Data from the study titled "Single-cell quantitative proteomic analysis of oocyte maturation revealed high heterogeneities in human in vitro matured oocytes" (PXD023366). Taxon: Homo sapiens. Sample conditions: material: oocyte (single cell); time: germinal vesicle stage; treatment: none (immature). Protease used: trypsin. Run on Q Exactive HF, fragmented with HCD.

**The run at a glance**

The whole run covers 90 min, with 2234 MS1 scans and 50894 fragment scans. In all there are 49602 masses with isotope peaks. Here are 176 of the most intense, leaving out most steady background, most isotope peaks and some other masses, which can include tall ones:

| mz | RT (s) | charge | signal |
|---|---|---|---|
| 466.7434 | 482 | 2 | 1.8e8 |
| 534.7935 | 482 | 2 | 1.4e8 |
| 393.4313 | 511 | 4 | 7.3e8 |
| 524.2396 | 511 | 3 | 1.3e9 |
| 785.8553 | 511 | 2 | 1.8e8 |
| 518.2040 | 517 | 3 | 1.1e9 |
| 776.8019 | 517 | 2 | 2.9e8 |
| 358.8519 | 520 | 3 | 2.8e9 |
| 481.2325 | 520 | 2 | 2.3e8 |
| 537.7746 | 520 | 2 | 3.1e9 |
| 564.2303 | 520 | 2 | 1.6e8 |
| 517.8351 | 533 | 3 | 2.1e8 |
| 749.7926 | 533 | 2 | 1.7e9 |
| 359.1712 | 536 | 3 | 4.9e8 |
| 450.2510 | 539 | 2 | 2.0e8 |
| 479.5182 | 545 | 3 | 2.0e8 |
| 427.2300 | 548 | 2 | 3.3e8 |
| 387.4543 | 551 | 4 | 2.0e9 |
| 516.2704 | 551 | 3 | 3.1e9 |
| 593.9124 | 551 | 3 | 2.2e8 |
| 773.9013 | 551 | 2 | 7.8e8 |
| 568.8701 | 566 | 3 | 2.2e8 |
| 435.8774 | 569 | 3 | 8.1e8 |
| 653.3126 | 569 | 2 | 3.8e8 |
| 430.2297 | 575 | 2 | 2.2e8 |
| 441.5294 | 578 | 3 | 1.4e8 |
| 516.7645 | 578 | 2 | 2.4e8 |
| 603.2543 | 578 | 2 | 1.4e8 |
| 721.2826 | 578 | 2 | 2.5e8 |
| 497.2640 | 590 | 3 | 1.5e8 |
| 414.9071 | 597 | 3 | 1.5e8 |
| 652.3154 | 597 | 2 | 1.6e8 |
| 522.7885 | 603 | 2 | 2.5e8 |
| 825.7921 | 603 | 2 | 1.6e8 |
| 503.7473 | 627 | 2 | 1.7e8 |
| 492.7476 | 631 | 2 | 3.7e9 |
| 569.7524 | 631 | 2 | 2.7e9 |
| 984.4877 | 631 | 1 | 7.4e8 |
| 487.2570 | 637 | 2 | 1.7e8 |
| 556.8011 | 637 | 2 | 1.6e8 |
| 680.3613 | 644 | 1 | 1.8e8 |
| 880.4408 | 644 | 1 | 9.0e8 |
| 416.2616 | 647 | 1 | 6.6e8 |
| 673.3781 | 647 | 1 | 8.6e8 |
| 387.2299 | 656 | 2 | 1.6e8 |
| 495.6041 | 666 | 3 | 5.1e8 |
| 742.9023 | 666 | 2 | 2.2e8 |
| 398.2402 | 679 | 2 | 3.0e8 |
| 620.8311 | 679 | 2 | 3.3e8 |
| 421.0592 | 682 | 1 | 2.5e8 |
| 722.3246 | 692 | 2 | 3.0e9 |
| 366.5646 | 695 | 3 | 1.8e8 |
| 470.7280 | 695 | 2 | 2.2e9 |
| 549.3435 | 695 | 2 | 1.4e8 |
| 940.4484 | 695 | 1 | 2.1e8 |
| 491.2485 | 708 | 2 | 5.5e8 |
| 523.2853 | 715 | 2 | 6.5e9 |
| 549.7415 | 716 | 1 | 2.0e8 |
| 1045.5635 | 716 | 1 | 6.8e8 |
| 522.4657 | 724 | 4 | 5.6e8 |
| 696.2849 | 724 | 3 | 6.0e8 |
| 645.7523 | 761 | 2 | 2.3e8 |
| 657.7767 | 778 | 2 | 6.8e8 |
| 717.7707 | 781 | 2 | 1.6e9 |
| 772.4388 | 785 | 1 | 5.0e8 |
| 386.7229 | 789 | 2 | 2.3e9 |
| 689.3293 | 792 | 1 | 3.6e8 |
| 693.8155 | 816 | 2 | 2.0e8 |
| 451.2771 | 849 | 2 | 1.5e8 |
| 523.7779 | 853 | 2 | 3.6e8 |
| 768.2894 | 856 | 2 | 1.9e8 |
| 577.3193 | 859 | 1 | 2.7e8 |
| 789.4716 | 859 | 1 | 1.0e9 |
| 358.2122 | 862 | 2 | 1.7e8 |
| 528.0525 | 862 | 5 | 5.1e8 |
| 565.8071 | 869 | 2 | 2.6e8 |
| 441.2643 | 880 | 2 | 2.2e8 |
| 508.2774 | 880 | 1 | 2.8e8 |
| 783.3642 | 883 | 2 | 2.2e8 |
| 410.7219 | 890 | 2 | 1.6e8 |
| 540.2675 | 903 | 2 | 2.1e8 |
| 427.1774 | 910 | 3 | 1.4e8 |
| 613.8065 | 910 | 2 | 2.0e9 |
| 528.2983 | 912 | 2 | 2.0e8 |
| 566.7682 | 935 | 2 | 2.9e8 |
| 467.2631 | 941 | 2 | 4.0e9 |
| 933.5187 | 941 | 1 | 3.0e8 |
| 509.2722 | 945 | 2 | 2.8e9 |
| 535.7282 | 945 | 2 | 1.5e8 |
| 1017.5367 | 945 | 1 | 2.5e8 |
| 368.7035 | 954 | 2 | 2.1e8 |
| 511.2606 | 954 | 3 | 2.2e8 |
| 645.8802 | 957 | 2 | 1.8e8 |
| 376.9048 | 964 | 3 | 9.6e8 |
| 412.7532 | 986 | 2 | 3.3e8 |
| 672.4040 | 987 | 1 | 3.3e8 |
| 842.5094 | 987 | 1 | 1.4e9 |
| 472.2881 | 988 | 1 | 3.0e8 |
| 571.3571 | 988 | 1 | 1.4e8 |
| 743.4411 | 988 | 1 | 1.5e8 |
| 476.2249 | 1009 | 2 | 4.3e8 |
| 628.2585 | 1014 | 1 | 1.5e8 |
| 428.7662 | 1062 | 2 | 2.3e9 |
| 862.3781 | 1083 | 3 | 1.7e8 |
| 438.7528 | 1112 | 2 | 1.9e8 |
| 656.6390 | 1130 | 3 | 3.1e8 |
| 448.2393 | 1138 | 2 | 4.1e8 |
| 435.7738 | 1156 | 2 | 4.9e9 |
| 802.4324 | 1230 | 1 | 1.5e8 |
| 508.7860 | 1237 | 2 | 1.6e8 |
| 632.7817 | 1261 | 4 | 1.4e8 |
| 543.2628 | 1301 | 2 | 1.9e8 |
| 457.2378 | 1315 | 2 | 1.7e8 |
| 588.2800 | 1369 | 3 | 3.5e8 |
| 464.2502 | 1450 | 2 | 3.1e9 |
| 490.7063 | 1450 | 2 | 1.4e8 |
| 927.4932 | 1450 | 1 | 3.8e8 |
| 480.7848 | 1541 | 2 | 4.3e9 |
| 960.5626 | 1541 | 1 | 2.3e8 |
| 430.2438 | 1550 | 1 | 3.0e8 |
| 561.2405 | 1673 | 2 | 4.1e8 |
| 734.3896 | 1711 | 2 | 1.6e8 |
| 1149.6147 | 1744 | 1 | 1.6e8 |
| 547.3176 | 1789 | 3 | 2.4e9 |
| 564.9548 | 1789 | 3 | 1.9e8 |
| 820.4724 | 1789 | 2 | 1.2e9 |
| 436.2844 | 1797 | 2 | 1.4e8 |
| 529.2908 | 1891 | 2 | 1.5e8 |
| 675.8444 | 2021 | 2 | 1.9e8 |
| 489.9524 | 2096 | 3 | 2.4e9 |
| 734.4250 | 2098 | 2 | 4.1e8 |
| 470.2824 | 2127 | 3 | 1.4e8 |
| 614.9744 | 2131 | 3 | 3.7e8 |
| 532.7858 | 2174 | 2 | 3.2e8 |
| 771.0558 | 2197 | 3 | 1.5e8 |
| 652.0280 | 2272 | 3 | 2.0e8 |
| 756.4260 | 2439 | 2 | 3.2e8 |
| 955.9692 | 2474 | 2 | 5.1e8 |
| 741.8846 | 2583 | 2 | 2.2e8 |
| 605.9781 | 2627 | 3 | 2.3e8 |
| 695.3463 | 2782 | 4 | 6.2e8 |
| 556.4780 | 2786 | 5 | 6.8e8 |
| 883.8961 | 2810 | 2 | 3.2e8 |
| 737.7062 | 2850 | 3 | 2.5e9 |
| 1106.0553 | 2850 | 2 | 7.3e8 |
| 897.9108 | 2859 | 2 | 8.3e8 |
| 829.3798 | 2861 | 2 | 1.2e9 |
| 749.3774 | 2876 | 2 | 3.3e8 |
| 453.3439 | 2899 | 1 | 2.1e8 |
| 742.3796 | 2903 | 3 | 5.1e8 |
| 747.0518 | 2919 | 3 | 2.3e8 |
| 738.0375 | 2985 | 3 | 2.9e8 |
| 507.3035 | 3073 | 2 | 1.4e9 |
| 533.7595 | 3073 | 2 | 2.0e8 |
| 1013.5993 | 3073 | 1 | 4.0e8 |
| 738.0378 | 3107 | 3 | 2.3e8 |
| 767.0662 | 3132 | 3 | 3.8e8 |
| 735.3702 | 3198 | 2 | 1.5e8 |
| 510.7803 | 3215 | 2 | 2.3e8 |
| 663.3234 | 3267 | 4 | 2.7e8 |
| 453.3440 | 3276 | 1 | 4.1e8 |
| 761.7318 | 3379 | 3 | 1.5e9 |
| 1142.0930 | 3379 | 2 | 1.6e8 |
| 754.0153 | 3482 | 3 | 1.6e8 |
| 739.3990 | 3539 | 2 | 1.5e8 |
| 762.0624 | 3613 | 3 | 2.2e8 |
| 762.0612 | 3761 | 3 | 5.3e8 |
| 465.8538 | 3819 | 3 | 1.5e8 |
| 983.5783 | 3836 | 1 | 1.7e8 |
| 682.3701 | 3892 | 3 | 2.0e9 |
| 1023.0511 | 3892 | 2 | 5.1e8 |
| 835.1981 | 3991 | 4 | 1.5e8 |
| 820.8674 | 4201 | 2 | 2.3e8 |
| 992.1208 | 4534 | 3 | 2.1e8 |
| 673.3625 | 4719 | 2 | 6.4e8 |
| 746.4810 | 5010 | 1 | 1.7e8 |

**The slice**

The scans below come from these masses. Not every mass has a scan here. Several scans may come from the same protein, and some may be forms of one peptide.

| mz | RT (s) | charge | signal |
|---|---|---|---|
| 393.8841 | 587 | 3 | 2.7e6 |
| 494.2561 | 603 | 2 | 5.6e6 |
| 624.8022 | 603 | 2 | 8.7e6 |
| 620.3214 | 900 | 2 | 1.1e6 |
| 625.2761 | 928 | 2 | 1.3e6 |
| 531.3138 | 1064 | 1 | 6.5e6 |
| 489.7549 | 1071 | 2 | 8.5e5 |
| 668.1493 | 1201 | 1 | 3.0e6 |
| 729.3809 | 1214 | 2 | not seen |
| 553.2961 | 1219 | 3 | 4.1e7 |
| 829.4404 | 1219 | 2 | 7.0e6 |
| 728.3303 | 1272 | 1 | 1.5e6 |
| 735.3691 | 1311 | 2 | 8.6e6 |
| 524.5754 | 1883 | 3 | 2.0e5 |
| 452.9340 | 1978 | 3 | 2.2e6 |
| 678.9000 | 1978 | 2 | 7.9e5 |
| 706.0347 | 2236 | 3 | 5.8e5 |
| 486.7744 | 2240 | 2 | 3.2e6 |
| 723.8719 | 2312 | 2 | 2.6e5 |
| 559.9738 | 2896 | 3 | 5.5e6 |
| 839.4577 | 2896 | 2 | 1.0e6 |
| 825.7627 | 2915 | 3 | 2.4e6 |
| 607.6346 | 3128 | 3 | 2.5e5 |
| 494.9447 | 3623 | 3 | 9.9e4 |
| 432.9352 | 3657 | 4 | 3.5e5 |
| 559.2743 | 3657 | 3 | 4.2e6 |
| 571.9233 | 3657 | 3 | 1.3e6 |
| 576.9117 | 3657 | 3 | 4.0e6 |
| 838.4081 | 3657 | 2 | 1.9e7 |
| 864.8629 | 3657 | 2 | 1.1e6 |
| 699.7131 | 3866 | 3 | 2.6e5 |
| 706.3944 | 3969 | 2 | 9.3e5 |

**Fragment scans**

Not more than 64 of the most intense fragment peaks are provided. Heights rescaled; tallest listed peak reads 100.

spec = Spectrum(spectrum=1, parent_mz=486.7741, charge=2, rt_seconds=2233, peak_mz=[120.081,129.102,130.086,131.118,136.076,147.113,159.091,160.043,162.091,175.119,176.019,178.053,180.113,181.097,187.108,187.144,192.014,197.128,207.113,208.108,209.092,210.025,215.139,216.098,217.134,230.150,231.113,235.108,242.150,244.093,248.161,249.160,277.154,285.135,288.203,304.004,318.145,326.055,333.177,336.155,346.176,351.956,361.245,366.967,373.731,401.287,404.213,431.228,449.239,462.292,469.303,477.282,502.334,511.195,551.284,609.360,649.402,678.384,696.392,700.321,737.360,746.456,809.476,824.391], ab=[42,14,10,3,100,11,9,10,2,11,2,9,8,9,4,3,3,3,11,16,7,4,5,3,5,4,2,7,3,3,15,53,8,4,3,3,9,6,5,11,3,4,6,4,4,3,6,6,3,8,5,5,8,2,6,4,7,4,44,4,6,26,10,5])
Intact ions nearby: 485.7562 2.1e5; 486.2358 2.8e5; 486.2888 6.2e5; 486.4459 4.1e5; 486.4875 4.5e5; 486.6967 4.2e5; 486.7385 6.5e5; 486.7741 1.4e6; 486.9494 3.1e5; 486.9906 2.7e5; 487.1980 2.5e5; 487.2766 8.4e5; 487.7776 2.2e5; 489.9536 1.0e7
First choice: YLSFTLTK
Confidence in the match: 99%
Source protein: NACHT, LRR and PYD domains-containing protein 4 (NLRP4, Q96MN2)
Peak assignments: 147.113 y1 | 248.161 y2 | 361.245 y3 | 462.292 y4 | 609.360 y5 | 696.392 y6 | 809.476 y7 | 277.154 b2 | 129.102 y1-H2O | 130.086 y1-NH3 | 230.150 y2-H2O | 678.384 y6-H2O | 346.176 b3-H2O | 249.160 a2 | 187.144 internal-TL-CO | 197.128 internal-TL-H2O | 215.139 internal-TL | 318.145 internal-SFT-H2O | 336.155 internal-SFT | 449.239 internal-LSFT | 120.081 immonium F | 136.076 immonium Y
Likely also present: FSWFAGEK, charge 2, m/z 486.24; its peaks: 235.108 b2 | 333.177 y3 | 404.213 y4 | 551.284 y5 | 737.360 y6 | 824.391 y7

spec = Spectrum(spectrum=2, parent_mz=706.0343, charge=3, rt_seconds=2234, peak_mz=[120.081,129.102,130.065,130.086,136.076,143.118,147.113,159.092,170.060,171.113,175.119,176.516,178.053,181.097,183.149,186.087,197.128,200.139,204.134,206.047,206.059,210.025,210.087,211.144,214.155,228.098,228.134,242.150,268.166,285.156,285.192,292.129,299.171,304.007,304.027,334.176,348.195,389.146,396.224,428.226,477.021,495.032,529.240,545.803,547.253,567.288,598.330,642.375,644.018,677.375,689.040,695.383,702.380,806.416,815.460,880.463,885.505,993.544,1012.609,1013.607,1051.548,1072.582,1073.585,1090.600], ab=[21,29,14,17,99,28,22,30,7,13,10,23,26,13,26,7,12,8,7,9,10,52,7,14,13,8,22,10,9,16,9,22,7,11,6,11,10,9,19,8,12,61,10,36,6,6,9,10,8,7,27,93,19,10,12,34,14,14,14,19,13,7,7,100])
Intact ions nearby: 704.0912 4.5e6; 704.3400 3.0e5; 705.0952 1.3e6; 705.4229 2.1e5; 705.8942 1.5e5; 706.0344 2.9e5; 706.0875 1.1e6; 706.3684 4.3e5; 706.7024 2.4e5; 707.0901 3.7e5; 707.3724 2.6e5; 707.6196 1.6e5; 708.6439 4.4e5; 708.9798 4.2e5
First choice: GLYQGYGSTVPLGQPGLSGHK
Confidence in the match: 90%
Source protein: Protein ZAR1-like (ZAR1L, A6NP61)
Peak assignments: 147.113 y1 | 428.226 y4 | 598.330 y6 | 695.383 y7 | 348.195 y7^2 | 880.463 y9 | 993.544 y10 | 1090.600 y11 | 545.803 y11^2 | 171.113 b2 | 334.176 b3 | 129.102 y1-H2O | 130.086 y1-NH3 | 677.375 y7-H2O | 806.416 y8-NH3 | 1072.582 y11-H2O | 143.118 a2 | 183.149 internal-PL-CO | 186.087 internal-QG | 197.128 internal-VP | 211.144 internal-PL | 268.166 internal-PLG | 292.129 internal-YQ | 299.171 internal-LGQ | 396.224 internal-PLGQ | 136.076 immonium Y | 1073.585 y11-H2O iso1

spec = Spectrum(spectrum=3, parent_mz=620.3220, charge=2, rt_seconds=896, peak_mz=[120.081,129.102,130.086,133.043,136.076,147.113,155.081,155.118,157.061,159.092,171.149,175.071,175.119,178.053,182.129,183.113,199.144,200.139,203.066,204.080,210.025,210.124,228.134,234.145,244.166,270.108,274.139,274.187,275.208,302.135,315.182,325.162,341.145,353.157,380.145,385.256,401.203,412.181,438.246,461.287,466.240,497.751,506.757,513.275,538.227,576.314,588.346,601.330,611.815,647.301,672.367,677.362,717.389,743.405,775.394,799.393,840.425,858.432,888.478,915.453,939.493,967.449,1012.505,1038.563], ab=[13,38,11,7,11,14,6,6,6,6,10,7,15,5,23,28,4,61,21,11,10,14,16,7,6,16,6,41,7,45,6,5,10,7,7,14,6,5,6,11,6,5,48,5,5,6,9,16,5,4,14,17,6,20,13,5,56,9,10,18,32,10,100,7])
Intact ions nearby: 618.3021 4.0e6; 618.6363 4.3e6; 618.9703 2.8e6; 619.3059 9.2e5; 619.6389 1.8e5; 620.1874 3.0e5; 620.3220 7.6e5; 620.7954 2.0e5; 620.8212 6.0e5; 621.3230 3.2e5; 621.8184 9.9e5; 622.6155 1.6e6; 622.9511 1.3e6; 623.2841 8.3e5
First choice: QVPGDAASEPLR
Confidence in the match: 99%
Source protein: Protein ZAR1-like (ZAR1L, A6NP61)
Peak assignments: 175.119 y1 | 385.256 y3 | 601.330 y5 | 672.367 y6 | 743.405 y7 | 858.432 y8 | 915.453 y9 | 1012.505 y10 | 506.757 y10^2 | 228.134 b2 | 840.425 y8-H2O | 497.751 y10-H2O^2 | 210.124 b2-H2O | 200.139 a2 | 155.081 internal-PG | 270.108 internal-PGD | 341.145 internal-PGDA | 412.181 internal-PGDAA

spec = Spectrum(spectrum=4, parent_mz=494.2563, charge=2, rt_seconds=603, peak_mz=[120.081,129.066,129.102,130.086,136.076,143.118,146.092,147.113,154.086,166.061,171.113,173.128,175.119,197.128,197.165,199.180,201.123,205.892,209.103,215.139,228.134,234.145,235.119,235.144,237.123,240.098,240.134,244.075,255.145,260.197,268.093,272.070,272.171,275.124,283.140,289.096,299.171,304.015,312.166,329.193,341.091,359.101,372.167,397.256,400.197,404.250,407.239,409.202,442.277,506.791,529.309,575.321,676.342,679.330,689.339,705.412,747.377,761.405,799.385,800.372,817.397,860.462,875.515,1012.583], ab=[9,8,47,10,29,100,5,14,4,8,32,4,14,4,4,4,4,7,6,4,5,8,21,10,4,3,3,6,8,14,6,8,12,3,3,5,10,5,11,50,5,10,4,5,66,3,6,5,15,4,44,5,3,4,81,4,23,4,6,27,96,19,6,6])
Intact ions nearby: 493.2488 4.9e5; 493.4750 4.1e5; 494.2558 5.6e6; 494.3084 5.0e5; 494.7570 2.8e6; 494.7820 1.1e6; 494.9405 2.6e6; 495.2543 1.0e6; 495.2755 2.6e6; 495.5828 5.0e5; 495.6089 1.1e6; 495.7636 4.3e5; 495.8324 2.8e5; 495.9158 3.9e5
First choice: AVQC[Carbamidomethyl]SLGPR
Confidence in the match: 99%
Source protein: Protein ZAR1-like (ZAR1L, A6NP61)
Peak assignments: 175.119 y1 | 272.171 y2 | 329.193 y3 | 442.277 y4 | 529.309 y5 | 689.339 y6 | 817.397 y7 | 409.202 y7^2 | 171.113 b2 | 299.171 b3 | 255.145 y2-NH3 | 312.166 y3-NH3 | 799.385 y7-H2O | 800.372 y7-NH3 | 400.197 y7-H2O^2 | 143.118 a2 | 173.128 internal-SL-CO | 201.123 internal-SL | 228.134 internal-VQ | 289.096 internal-QC[Carbamidomethyl]
Likely also present: VYAHHAVSTLGISK, charge 3, m/z 494.94; its peaks: 147.113 y1 | 234.145 y2 | 404.250 y4 | 679.330 b6 | 705.412 y7 | 875.515 y9 | 1012.583 y10

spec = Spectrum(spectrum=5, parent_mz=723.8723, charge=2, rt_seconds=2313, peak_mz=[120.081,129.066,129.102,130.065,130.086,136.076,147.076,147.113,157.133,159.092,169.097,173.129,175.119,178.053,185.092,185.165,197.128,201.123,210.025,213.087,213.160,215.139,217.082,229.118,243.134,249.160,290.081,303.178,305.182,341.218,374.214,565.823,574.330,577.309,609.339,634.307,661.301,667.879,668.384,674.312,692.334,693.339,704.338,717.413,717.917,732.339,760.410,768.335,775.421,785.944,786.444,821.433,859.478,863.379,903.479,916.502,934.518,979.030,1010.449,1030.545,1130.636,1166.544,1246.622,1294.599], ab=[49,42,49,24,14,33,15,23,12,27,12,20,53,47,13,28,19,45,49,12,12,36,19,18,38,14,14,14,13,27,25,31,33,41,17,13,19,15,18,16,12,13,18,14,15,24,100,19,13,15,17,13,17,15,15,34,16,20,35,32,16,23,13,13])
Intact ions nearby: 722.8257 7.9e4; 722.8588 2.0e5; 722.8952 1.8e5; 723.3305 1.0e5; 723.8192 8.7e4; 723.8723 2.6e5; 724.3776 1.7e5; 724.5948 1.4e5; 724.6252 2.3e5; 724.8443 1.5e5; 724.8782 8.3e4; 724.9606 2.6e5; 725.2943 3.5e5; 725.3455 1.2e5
First choice: ISSENGVWSIAAGR
Confidence in the match: 99%
Source protein: Alsin (ALS2, Q96Q42)
Peak assignments: 175.119 y1 | 303.178 y3 | 374.214 y4 | 574.330 y6 | 760.410 y7 | 859.478 y8 | 916.502 y9 | 1030.545 y10 | 1246.622 y12 | 201.123 b2 | 173.129 a2 | 159.092 immonium W
Likely also present: EC[Carbamidomethyl]PSDEC[Carbamidomethyl]GAGVFMASHFDR, charge 3, m/z 724.63; its peaks: 290.081 b2 | 661.301 y5 | 732.339 y6 | 863.379 y7 | 1010.449 y8 | 1166.544 y10 | 1294.599 y12

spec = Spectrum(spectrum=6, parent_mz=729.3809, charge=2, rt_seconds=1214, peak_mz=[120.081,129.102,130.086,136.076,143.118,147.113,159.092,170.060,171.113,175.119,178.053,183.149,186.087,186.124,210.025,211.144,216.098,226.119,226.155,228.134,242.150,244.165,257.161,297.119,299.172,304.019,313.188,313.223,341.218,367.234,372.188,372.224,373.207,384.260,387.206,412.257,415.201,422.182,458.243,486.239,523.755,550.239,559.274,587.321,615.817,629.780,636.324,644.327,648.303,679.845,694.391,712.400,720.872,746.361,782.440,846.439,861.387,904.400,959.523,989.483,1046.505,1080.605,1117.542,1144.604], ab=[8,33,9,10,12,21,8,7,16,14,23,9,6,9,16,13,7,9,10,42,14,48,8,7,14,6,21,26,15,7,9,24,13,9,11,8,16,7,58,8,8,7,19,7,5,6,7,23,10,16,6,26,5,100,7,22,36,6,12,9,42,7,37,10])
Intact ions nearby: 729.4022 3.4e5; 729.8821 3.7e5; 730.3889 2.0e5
First choice: VAGLAGKDPVQC[Carbamidomethyl]SR
Confidence in the match: 99%
Source protein: Parkinson disease protein 7 (PARK7, Q99497)
Peak assignments: 175.119 y1 | 422.182 y3 | 550.239 y4 | 746.361 y6 | 861.387 y7 | 989.483 y8 | 1046.505 y9 | 523.755 y9^2 | 1117.542 y10 | 559.274 y10^2 | 615.817 y11^2 | 644.327 y12^2 | 679.845 y13^2 | 171.113 b2 | 228.134 b3 | 341.218 b4 | 412.257 b5 | 712.400 b8 | 486.239 y8-H2O^2 | 694.391 b8-H2O | 143.118 a2 | 313.223 a4 | 384.260 a5 | 720.872 p-NH3^2 | 186.124 internal-GK | 242.150 internal-AGL | 257.161 internal-AGK | 299.172 internal-GLAG | 313.188 internal-AGLA | 372.188 internal-AGKD

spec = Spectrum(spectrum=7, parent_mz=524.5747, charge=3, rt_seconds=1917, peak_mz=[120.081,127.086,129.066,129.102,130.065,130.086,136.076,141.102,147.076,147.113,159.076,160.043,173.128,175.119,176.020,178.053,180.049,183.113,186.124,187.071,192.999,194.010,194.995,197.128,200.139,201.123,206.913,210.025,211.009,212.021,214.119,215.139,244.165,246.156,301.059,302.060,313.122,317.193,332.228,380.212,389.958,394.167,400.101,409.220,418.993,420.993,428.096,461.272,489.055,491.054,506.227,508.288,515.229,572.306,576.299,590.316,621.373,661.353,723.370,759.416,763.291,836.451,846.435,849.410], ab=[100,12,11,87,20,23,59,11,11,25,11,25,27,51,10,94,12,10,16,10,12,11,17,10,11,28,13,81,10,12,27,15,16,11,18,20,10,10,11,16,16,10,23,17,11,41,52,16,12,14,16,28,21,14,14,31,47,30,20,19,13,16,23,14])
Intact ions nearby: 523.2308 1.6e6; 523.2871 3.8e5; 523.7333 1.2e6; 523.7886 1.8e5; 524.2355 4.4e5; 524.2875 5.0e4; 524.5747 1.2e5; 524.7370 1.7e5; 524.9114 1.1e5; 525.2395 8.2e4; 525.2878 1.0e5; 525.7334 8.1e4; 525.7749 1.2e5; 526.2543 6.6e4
First choice: no reliable match

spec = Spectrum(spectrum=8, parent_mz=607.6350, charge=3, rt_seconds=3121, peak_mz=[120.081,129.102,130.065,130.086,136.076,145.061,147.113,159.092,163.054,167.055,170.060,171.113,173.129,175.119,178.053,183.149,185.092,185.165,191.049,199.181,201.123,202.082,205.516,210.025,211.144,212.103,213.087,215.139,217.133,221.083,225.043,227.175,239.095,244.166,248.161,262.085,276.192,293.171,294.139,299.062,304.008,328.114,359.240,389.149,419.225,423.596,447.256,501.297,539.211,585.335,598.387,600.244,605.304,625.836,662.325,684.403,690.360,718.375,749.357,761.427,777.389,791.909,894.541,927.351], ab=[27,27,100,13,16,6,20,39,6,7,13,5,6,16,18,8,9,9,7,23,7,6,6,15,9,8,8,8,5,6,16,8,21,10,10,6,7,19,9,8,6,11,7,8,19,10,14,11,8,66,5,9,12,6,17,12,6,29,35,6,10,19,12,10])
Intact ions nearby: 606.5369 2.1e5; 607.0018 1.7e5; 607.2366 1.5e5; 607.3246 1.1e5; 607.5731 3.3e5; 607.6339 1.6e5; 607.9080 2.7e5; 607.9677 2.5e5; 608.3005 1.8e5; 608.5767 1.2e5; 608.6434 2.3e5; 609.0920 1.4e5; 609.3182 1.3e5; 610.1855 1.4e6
First choice: LC[Carbamidomethyl]DPNPDDPLVPEIAR
Confidence in the match: 90%
Source protein: Ubiquitin-conjugating enzyme E2 D3 (UBE2D3, P61077) (or a close relative)
Peak assignments: 175.119 y1 | 359.240 y3 | 585.335 y5 | 293.171 y5^2 | 684.403 y6 | 894.541 y8 | 389.149 b3 | 600.244 b5 | 927.351 b8

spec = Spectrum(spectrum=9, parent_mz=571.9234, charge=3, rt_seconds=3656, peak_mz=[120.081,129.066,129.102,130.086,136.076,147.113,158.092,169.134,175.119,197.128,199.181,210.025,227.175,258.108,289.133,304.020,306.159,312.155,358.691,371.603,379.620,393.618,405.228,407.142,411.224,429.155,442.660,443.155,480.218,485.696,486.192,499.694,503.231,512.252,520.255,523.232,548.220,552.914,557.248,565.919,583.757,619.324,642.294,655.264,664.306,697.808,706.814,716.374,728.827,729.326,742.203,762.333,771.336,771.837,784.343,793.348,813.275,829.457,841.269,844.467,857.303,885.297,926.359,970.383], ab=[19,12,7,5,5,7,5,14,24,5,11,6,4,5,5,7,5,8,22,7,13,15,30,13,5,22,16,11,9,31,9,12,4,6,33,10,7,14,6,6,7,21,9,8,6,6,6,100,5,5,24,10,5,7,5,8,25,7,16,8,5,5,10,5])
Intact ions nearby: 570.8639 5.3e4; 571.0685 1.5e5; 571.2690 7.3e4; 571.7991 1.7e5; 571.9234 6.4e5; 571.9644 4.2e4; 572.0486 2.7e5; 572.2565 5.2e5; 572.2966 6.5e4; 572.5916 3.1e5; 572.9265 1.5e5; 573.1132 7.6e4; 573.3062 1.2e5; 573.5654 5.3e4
First choice: GAEEMETVIPVDVMR, carrying a calcium ion in place of two protons (+37.947 Da) at an undetermined site
Confidence in the match: 90%
Source protein: Parkinson disease protein 7 (PARK7, Q99497)
Peak assignments: 175.119 y1 | 306.159 y2 | 405.228 y3 | 520.255 y4 | 619.324 y5 | 716.374 y6 | 358.691 y6^2 | 829.457 y7 | 664.306 y11^2 | 728.827 y12^2 | 793.348 y13^2 | 552.914 y14^3 | 129.066 b2 | 258.108 b3 | 885.297 b8 | 158.092 y1-NH3 | 289.133 y2-NH3 | 503.231 y4-NH3 | 784.343 y13-H2O^2 | 857.303 a8 | 565.919 p-H2O^3 | 169.134 internal-PV-CO | 197.128 internal-PV | 312.155 internal-PVD | 411.224 internal-PVDV | 729.326 y12^2 iso1

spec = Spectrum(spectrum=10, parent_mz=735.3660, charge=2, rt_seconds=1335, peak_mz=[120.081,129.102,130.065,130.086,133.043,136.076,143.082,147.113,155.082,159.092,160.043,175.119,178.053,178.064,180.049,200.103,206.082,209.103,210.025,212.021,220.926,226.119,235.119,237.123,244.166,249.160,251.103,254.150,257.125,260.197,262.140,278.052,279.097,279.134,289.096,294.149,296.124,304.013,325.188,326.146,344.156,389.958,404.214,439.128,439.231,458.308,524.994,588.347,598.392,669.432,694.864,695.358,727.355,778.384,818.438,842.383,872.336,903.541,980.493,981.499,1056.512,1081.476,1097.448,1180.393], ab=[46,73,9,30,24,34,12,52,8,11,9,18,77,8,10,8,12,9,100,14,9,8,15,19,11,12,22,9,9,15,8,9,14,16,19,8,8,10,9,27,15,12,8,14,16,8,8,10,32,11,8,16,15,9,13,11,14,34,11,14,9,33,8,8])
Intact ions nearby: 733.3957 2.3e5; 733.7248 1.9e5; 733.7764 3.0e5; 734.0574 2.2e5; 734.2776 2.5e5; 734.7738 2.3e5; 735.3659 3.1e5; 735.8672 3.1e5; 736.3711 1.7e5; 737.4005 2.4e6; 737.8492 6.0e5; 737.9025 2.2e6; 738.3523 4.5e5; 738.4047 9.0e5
First choice: DYC[Carbamidomethyl]QPHAPGALLK
Confidence in the match: 99%
Source protein: L-fucose kinase (FCSK, Q8N0W3)
Peak assignments: 147.113 y1 | 260.197 y2 | 598.392 y6 | 669.432 y7 | 903.541 y9 | 279.097 b2 | 439.128 b3 | 872.336 b7 | 1097.448 b10 | 129.102 y1-H2O | 130.086 y1-NH3 | 251.103 a2 | 226.119 internal-APG | 133.043 immonium C(cam) | 136.076 immonium Y

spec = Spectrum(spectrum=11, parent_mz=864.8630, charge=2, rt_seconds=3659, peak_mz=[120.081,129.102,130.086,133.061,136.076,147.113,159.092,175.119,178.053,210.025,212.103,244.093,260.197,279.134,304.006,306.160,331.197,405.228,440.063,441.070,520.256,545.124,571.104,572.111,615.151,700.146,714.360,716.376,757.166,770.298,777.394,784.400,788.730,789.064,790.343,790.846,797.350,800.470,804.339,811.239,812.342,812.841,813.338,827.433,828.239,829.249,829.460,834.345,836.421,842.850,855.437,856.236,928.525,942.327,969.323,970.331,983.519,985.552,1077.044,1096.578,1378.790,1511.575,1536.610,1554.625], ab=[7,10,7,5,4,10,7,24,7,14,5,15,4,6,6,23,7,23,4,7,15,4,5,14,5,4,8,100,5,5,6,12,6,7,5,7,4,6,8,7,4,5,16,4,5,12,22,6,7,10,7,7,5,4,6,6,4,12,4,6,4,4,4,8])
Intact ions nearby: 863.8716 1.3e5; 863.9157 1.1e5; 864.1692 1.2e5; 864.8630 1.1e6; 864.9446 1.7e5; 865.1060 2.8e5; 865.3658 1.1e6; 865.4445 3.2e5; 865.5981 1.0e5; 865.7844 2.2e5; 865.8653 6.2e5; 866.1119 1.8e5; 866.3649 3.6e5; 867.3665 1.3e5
Relative to scan 9, the neutral mass is about 14.96 Da heavier. Recurring here: scan 9's y1, y2, y3, y4, y6 and y7.
First choice: GAEEMETVIPVDVMR with an iron(III) ion in place of three protons (+52.911 Da); the site is not settled
Confidence in the match: 90%
Source protein: Parkinson disease protein 7 (PARK7, Q99497)
Peak assignments: 175.119 y1 | 306.160 y2 | 405.228 y3 | 520.256 y4 | 716.376 y6 | 829.460 y7 | 928.525 y8 | 440.063 b4 | 571.104 b5 | 700.146 b6

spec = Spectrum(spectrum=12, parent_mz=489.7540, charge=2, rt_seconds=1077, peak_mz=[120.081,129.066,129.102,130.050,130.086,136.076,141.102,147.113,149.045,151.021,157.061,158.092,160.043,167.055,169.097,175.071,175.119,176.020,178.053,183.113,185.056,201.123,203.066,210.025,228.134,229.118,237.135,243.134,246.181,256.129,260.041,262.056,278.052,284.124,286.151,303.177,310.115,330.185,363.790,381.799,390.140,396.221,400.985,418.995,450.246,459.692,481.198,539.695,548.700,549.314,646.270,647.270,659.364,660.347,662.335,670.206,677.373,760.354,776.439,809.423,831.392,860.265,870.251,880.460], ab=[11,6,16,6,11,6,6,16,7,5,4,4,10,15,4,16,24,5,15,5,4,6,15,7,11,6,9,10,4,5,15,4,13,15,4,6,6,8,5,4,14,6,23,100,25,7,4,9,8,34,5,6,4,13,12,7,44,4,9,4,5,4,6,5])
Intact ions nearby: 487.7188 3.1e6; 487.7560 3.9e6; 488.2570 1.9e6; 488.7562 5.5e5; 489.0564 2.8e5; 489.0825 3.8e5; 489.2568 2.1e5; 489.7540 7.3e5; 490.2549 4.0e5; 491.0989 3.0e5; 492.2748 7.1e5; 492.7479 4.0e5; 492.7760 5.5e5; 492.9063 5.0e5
First choice: DSVQVFQR
Confidence in the match: 99%
Source protein: L-fucose kinase (FCSK, Q8N0W3)
Peak assignments: 175.119 y1 | 303.177 y2 | 450.246 y3 | 549.314 y4 | 677.373 y5 | 776.439 y6 | 203.066 b2 | 158.092 y1-NH3 | 286.151 y2-NH3 | 660.347 y5-NH3 | 185.056 b2-H2O | 284.124 b3-H2O | 175.071 a2 | 120.081 immonium F

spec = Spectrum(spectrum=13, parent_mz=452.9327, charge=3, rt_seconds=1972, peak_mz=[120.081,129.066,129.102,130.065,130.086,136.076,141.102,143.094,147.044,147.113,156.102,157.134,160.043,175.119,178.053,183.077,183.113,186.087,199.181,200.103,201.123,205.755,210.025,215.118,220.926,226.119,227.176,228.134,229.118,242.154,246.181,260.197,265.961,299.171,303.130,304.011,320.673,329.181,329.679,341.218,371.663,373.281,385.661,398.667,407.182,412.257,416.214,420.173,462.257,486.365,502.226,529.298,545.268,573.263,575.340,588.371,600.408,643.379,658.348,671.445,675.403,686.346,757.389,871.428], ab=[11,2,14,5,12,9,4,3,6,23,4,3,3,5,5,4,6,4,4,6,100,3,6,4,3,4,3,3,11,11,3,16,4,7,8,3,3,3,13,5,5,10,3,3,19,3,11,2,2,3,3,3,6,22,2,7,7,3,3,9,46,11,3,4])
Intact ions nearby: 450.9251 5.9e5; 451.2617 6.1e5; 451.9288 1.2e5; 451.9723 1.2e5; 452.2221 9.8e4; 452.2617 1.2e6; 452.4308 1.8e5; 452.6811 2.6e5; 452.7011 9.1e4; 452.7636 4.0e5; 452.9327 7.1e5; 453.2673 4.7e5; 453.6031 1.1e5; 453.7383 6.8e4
First choice: ASREELANLLIK
Confidence in the match: 99%
Source protein: NACHT, LRR and PYD domains-containing protein 4 (NLRP4, Q96MN2)
Peak assignments: 147.113 y1 | 260.197 y2 | 373.281 y3 | 486.365 y4 | 600.408 y5 | 671.445 y6 | 643.379 y11^2 | 573.263 b5 | 686.346 b6 | 757.389 b7 | 871.428 b8 | 129.102 y1-H2O | 130.086 y1-NH3 | 545.268 a5 | 658.348 a6 | 299.171 internal-LAN | 341.218 internal-NLL | 412.257 internal-LANL | 502.226 internal-SREE

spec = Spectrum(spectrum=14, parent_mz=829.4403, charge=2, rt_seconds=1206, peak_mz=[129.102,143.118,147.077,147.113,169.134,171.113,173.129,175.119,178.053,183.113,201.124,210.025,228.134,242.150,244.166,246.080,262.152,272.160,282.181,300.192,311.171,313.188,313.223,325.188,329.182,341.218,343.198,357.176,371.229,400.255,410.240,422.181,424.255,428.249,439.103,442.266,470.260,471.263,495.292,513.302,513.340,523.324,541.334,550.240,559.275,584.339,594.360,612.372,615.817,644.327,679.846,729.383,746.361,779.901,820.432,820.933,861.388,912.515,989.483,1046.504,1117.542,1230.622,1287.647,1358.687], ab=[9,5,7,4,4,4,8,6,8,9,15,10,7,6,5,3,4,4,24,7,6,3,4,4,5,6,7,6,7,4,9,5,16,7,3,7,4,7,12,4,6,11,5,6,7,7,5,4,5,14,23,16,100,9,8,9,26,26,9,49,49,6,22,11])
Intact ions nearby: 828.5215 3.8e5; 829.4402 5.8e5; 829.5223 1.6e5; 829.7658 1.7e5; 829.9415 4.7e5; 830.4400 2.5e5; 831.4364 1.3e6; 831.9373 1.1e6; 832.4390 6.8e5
Relative to scan 6, the neutral mass is about 200.12 Da heavier. The peaks in common include scan 6's y7, y8, y9, y10, y10^2, y11^2, y12^2 and y13^2. Shifted by that mass: scan 6's b2 to 371.229 (b4 here), b3 to 428.249 (b5 here), b4 to 541.334 (b6 here), b5 to 612.372 (b7 here), b8 to 912.515 (b10 here).
First choice: VTVAGLAGKDPVQC[Carbamidomethyl]SR
Confidence in the match: 99%
Source protein: Parkinson disease protein 7 (PARK7, Q99497)
Peak assignments: 175.119 y1 | 262.152 y2 | 422.181 y3 | 550.240 y4 | 746.361 y6 | 861.388 y7 | 989.483 y8 | 1046.504 y9 | 1117.542 y10 | 559.275 y10^2 | 1230.622 y11 | 615.817 y11^2 | 1287.647 y12 | 644.327 y12^2 | 1358.687 y13 | 679.846 y13^2 | 729.383 y14^2 | 779.901 y15^2 | 201.124 b2 | 300.192 b3 | 371.229 b4 | 428.249 b5 | 541.334 b6 | 612.372 b7 | 912.515 b10 | 183.113 b2-H2O | 282.181 b3-H2O | 410.240 b5-H2O | 523.324 b6-H2O | 594.360 b7-H2O | 173.129 a2 | 400.255 a5 | 513.340 a6 | 820.432 p-H2O^2 | 143.118 internal-VA-CO | 171.113 internal-VA | 228.134 internal-VQ | 242.150 internal-AGL | 272.160 internal-TVA | 313.188 internal-AGLA | 325.188 internal-PVQ | 329.182 internal-TVAG | 341.218 internal-VAGL | 820.933 p-H2O^2 iso1

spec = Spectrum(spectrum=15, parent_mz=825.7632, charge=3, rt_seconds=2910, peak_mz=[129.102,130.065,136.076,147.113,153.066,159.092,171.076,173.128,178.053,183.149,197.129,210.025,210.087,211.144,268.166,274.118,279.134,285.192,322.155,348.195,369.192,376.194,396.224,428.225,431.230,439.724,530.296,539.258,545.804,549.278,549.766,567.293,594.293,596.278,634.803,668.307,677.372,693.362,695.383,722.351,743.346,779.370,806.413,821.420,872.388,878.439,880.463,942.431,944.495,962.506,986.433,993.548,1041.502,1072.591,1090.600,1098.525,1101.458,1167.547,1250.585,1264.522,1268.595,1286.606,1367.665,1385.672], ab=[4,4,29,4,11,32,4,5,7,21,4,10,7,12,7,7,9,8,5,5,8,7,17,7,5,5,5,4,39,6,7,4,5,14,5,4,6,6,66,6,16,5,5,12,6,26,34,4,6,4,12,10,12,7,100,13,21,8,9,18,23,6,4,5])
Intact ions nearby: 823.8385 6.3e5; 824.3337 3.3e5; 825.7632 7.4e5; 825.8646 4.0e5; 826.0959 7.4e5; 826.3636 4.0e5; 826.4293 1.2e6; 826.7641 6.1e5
Relative to scan 2, the neutral mass is about 359.19 Da heavier. Recurring here: scan 2's y1, y4, y7, y7^2, y9, y10, y11 and y11^2. Shifted by that mass: scan 2's b2 to 530.296 (b5 here), b3 to 693.362 (b6 here).
First choice: VPYGLYQGYGSTVPLGQPGLSGHK
Confidence in the match: 70%
Also possible: PVYGLYQGYGSTVPLGQPGLSGHK, 25%
Two adjacent residues could be the other way round.
Source protein: Protein ZAR1-like (ZAR1L, A6NP61), if the peptide is right
Peak assignments for the leading candidate: 147.113 y1 | 428.225 y4 | 695.383 y7 | 348.195 y7^2 | 880.463 y9 | 993.548 y10 | 1090.600 y11 | 545.804 y11^2 | 197.129 b2 | 530.296 b5 | 693.362 b6 | 821.420 b7 | 878.439 b8 | 1041.502 b9 | 1098.525 b10 | 1286.606 b12 | 1385.672 b13 | 129.102 y1-H2O | 677.372 y7-H2O | 806.413 y8-NH3 | 1072.591 y11-H2O | 1167.547 b11-H2O | 1268.595 b12-H2O | 1367.665 b13-H2O | 183.149 internal-PL-CO | 211.144 internal-PL | 268.166 internal-PLG | 396.224 internal-PLGQ | 431.230 internal-PYGL | 549.278 internal-PGLSGH | 594.293 internal-PYGLY | 722.351 internal-PYGLYQ | 136.076 immonium Y

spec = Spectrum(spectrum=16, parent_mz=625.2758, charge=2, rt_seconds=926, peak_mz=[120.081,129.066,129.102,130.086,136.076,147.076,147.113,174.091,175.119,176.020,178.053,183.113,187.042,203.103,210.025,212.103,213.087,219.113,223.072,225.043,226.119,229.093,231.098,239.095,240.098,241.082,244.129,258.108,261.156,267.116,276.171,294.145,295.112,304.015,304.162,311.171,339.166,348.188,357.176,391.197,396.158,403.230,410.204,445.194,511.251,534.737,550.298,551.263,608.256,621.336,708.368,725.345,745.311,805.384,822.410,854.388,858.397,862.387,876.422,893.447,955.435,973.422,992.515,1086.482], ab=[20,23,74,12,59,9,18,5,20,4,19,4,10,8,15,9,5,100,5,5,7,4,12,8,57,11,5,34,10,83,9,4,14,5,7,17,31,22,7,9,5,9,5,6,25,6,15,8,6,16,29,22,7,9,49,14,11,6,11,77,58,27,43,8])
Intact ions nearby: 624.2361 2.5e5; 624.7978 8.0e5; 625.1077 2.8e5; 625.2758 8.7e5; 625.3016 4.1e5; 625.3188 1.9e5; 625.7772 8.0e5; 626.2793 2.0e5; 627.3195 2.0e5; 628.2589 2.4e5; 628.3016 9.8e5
First choice: YMTEVDYSNK
Confidence in the match: 99%
Source protein: Caprin-2 (CAPRIN2, Q6IMN6)
Peak assignments: 147.113 y1 | 261.156 y2 | 348.188 y3 | 511.251 y4 | 725.345 y6 | 854.388 y7 | 955.435 y8 | 1086.482 y9 | 295.112 b2 | 396.158 b3 | 129.102 y1-H2O | 130.086 y1-NH3 | 244.129 y2-NH3 | 534.737 y9-H2O^2 | 267.116 a2 | 445.194 internal-TEVD | 136.076 immonium Y

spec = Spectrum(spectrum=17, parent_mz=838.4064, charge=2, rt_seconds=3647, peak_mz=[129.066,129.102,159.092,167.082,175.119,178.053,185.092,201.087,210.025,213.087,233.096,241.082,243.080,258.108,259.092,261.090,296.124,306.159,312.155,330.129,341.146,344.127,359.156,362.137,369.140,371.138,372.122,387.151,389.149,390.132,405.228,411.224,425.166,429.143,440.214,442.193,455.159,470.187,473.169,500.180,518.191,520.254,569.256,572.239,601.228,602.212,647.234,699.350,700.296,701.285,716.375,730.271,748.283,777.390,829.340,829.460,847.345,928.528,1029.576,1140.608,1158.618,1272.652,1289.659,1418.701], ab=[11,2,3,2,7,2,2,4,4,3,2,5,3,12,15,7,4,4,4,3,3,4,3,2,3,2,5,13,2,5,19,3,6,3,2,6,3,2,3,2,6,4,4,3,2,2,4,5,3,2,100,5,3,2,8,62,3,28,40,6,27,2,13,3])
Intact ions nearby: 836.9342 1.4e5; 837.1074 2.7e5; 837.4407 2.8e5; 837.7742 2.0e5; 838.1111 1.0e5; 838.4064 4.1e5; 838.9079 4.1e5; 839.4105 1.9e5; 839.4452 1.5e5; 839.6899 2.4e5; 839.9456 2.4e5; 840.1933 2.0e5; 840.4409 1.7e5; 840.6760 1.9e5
Compared with scan 9, this peptide measures about 37.95 Da lighter. The peaks in common include that scan's b2, b3, y1, y2, y3, y4, y6 and y7. Moved by the same mass: scan 9's b8 to 847.345.
First choice: GAEEMETVIPVDVMR
Confidence in the match: 99%
Source protein: Parkinson disease protein 7 (PARK7, Q99497)
Peak assignments: 175.119 y1 | 306.159 y2 | 405.228 y3 | 520.254 y4 | 716.375 y6 | 829.460 y7 | 928.528 y8 | 1029.576 y9 | 1158.618 y10 | 1289.659 y11 | 1418.701 y12 | 129.066 b2 | 258.108 b3 | 387.151 b4 | 518.191 b5 | 647.234 b6 | 748.283 b7 | 847.345 b8 | 699.350 y6-NH3 | 1140.608 y10-H2O | 369.140 b4-H2O | 500.180 b5-H2O | 730.271 b7-H2O | 829.340 b8-H2O | 359.156 a4 | 201.087 internal-AE | 233.096 internal-EM-CO | 241.082 internal-EE-H2O | 243.080 internal-EM-H2O | 259.092 internal-EE | 261.090 internal-EM | 312.155 internal-PVD | 330.129 internal-AEE | 344.127 internal-MET-H2O | 362.137 internal-MET | 372.122 internal-EEM-H2O | 390.132 internal-EEM | 411.224 internal-PVDV

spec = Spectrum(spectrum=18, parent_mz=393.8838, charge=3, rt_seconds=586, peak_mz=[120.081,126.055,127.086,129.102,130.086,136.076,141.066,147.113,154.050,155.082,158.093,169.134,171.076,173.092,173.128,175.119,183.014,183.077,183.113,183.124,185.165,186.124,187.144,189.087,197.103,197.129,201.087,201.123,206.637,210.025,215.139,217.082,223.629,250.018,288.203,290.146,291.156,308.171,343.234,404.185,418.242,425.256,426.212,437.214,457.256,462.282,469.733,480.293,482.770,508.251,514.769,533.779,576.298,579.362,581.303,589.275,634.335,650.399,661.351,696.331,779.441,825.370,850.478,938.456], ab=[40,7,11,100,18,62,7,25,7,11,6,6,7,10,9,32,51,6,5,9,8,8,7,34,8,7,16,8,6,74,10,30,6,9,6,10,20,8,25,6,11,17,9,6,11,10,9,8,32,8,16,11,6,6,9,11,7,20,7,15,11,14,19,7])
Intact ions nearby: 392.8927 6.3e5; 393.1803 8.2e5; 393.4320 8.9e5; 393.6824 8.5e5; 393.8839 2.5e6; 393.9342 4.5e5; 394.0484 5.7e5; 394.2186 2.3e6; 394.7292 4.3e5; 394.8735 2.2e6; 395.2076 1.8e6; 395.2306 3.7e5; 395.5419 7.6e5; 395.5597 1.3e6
First choice: LKLEDYKDR
Confidence in the match: 99%
Source protein: Caprin-2 (CAPRIN2, Q6IMN6)
Peak assignments: 175.119 y1 | 290.146 y2 | 418.242 y3 | 581.303 y4 | 291.156 y4^2 | 696.331 y5 | 825.370 y6 | 938.456 y7 | 469.733 y7^2 | 533.779 y8^2 | 158.093 y1-NH3 | 404.185 y6-H2O^2 | 169.134 b3-H2O^2 | 136.076 immonium Y
Likely also present: ISEAEAVHPVK, charge 3, m/z 393.88; its peaks: 147.113 y1 | 201.123 b2 | 343.234 y3 | 480.293 y4 | 579.362 y5 | 650.399 y6 | 779.441 y7 | 850.478 y8

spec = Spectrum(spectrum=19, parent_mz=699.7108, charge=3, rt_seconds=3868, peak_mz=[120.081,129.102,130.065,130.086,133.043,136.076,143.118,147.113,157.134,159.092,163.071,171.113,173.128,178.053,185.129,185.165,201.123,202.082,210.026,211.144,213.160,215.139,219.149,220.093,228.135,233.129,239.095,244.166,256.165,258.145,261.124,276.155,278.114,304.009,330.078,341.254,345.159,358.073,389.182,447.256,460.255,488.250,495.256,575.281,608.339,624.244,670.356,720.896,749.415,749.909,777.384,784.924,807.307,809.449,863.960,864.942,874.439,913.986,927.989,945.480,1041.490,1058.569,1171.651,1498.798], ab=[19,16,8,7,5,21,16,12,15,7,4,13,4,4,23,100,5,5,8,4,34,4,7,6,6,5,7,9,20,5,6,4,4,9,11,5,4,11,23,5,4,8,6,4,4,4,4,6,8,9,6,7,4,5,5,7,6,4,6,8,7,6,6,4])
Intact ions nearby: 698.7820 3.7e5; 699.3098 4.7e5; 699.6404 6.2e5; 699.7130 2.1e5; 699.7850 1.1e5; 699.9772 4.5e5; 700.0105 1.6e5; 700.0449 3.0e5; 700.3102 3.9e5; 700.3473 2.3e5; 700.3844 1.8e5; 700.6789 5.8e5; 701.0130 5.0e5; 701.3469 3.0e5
First choice: IAAIC[Carbamidomethyl]AGPTALLAHEIGFGSK
Confidence in the match: 99%
Source protein: Parkinson disease protein 7 (PARK7, Q99497)
Peak assignments: 147.113 y1 | 495.256 y5 | 608.339 y6 | 874.439 y8 | 945.480 y9 | 1058.569 y10 | 1171.651 y11 | 720.896 y14^2 | 784.924 y16^2 | 864.942 y17^2 | 185.129 b2 | 256.165 b3 | 129.102 y1-H2O | 130.086 y1-NH3 | 157.134 a2 | 345.159 internal-AIC[Carbamidomethyl] | 120.081 immonium F | 133.043 immonium C(cam)

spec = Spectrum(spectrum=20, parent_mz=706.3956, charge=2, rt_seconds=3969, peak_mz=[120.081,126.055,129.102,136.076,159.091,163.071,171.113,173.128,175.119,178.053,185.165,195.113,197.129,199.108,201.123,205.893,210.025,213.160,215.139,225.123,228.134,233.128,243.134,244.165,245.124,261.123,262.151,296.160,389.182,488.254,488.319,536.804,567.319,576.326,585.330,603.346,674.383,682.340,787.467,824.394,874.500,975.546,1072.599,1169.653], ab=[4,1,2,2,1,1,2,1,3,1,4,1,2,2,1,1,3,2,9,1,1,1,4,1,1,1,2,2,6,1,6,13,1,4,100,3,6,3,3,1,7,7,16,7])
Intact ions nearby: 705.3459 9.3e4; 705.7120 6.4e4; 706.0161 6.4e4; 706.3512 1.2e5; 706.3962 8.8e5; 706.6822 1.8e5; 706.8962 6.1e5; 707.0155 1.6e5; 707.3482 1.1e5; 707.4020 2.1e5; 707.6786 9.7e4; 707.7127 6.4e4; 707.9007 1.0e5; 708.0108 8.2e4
First choice: ELPPTSLADLISR
Confidence in the match: 99%
Source protein: NACHT, LRR and PYD domains-containing protein 4 (NLRP4, Q96MN2)
Peak assignments: 175.119 y1 | 262.151 y2 | 488.319 y4 | 603.346 y5 | 674.383 y6 | 787.467 y7 | 874.500 y8 | 975.546 y9 | 1072.599 y10 | 536.804 y10^2 | 1169.653 y11 | 585.330 y11^2 | 243.134 b2 | 245.124 y2-NH3 | 576.326 y11-H2O^2 | 225.123 b2-H2O | 215.139 a2 | 171.113 internal-PT-CO | 173.128 internal-SL-CO | 195.113 internal-PP | 199.108 internal-PT | 201.123 internal-SL | 296.160 internal-PPT

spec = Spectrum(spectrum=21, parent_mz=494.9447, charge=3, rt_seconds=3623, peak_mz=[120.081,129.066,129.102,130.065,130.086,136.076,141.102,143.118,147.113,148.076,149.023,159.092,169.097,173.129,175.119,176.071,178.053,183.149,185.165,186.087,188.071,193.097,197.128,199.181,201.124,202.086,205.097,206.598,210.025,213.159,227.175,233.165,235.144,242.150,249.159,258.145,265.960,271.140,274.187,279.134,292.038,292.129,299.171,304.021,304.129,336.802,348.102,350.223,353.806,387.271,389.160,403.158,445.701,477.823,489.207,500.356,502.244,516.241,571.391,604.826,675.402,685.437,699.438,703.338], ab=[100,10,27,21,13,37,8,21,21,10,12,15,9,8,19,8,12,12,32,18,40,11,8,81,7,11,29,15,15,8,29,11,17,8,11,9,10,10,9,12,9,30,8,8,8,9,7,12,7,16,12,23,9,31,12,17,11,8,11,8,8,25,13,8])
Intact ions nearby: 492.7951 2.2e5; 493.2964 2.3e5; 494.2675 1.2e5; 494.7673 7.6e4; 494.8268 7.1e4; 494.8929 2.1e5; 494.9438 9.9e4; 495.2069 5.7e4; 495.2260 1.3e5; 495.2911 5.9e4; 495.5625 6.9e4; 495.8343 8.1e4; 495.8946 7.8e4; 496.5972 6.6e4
First choice: NGVVDADIPALLGTK
Confidence in the match: 60%
Source protein: NACHT, LRR and PYD domains-containing protein 4 (NLRP4, Q96MN2), if the peptide is right
Peak assignments: 147.113 y1 | 699.438 y7 | 350.223 y7^2 | 271.140 b3 | 129.102 y1-H2O | 130.086 y1-NH3 | 201.124 y4-NH3^2

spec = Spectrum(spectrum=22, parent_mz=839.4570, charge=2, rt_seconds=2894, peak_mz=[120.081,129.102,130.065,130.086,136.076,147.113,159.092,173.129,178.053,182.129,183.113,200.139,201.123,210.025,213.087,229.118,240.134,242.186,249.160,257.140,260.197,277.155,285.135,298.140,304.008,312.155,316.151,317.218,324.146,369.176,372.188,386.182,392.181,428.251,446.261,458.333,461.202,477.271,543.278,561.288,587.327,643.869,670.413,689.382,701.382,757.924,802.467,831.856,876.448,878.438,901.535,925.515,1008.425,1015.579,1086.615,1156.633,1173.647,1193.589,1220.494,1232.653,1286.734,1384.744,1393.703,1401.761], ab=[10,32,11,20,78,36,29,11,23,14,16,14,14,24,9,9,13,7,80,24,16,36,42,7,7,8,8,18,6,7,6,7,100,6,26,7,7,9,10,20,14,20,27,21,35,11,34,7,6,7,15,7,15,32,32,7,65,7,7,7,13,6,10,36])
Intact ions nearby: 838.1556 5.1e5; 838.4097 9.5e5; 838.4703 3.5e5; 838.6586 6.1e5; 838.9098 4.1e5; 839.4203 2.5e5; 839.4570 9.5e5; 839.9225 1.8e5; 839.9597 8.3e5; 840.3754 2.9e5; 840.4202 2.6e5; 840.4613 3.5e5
First choice: YLDLSANVLKDEGLK
Confidence in the match: 99%
Source protein: NACHT, LRR and PYD domains-containing protein 4 (NLRP4, Q96MN2)
Peak assignments: 147.113 y1 | 260.197 y2 | 317.218 y3 | 446.261 y4 | 561.288 y5 | 689.382 y6 | 802.467 y7 | 901.535 y8 | 1015.579 y9 | 1086.615 y10 | 1173.647 y11 | 587.327 y11^2 | 1286.734 y12 | 643.869 y12^2 | 1401.761 y13 | 701.382 y13^2 | 757.924 y14^2 | 277.155 b2 | 392.181 b3 | 876.448 b8 | 1232.653 b11 | 129.102 y1-H2O | 130.086 y1-NH3 | 242.186 y2-H2O | 428.251 y4-H2O | 543.278 y5-H2O | 1384.744 y13-NH3 | 249.160 a2 | 173.129 internal-LS-CO | 183.113 internal-LS-H2O | 201.123 internal-LS | 229.118 internal-LD | 298.140 internal-DLS-H2O | 316.151 internal-DLS | 372.188 internal-SANV | 136.076 immonium Y
Likely also present: HFTVMNYDPDVVLK, charge 2, m/z 839.42; its peaks: 285.135 b2 | 386.182 b3 | 458.333 y4 | 670.413 y6 | 1008.425 b8 | 1193.589 y10 | 1393.703 y12

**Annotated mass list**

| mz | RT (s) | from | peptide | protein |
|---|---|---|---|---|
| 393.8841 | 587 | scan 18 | LKLEDYKDR | CAPRIN2 |
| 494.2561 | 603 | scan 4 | AVQC[Carbamidomethyl]SLGPR | ZAR1L |
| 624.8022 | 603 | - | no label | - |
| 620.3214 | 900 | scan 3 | QVPGDAASEPLR | ZAR1L |
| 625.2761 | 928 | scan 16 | YMTEVDYSNK | CAPRIN2 |
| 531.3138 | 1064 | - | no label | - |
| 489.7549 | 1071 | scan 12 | DSVQVFQR | FCSK |
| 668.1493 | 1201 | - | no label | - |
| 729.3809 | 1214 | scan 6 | VAGLAGKDPVQC[Carbamidomethyl]SR | PARK7 |
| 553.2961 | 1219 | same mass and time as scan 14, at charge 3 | VTVAGLAGKDPVQC[Carbamidomethyl]SR | PARK7 |
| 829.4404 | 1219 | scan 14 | VTVAGLAGKDPVQC[Carbamidomethyl]SR | PARK7 |
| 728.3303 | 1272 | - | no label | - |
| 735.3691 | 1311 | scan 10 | DYC[Carbamidomethyl]QPHAPGALLK | FCSK |
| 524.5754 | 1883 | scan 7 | no label | - |
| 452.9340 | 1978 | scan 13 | ASREELANLLIK | NLRP4 |
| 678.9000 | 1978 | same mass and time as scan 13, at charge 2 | ASREELANLLIK | NLRP4 |
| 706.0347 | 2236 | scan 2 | GLYQGYGSTVPLGQPGLSGHK | ZAR1L |
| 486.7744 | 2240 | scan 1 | YLSFTLTK | NLRP4 |
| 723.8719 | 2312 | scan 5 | ISSENGVWSIAAGR | ALS2 |
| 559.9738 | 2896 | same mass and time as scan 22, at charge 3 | YLDLSANVLKDEGLK | NLRP4 |
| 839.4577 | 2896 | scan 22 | YLDLSANVLKDEGLK | NLRP4 |
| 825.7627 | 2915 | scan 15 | VPYGLYQGYGSTVPLGQPGLSGHK (uncertain) | ZAR1L, if the peptide is right |
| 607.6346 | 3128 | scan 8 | LC[Carbamidomethyl]DPNPDDPLVPEIAR | UBE2D3 (or a close relative) |
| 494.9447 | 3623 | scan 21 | NGVVDADIPALLGTK (uncertain) | NLRP4, if the peptide is right |
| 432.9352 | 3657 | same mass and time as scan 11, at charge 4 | GAEEMETVIPVDVMR and an iron(III) ion in place of three protons (+52.911 Da), position not fixed by the fragments | PARK7 |
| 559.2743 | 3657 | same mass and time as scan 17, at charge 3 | GAEEMETVIPVDVMR | PARK7 |
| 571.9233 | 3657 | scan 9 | GAEEMETVIPVDVMR and a calcium ion in place of two protons (+37.947 Da), position not fixed by the fragments | PARK7 |
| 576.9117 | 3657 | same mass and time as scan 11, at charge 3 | GAEEMETVIPVDVMR + an iron(III) ion in place of three protons (+52.911 Da) (site open) | PARK7 |
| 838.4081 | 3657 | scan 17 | GAEEMETVIPVDVMR | PARK7 |
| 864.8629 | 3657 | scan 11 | GAEEMETVIPVDVMR with an iron(III) ion in place of three protons (+52.911 Da); the site is not settled | PARK7 |
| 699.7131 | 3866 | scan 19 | IAAIC[Carbamidomethyl]AGPTALLAHEIGFGSK | PARK7 |
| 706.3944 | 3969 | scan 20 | ELPPTSLADLISR | NLRP4 |

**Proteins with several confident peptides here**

- Scans 1, 13, 20 and 22: 4 peptides of NACHT, LRR and PYD domains-containing protein 4 (NLRP4, Q96MN2). These scans cover residues 50-61, 195-207, 698-705 and 811-825 of its 994 residues. Scan 21 may belong here too.
- Scans 2, 3 and 4: 3 peptides of Protein ZAR1-like (ZAR1L, A6NP61). These scans cover residues 10-30, 102-110 and 202-213 of its 321 residues. Scan 15 may belong here too.
- Scans 6, 9, 11, 14, 17 and 19: 4 peptides of Parkinson disease protein 7 (PARK7, Q99497). These scans cover residues 13-27, 33-48 and 102-122 of its 189 residues.
- Scans 10 and 12: 2 peptides of L-fucose kinase (FCSK, Q8N0W3). These scans cover residues 20-27 and 785-797 of its 1084 residues.
- Scans 16 and 18: 2 peptides of Caprin-2 (CAPRIN2, Q6IMN6). These scans cover residues 141-149 and 374-383 of its 1127 residues.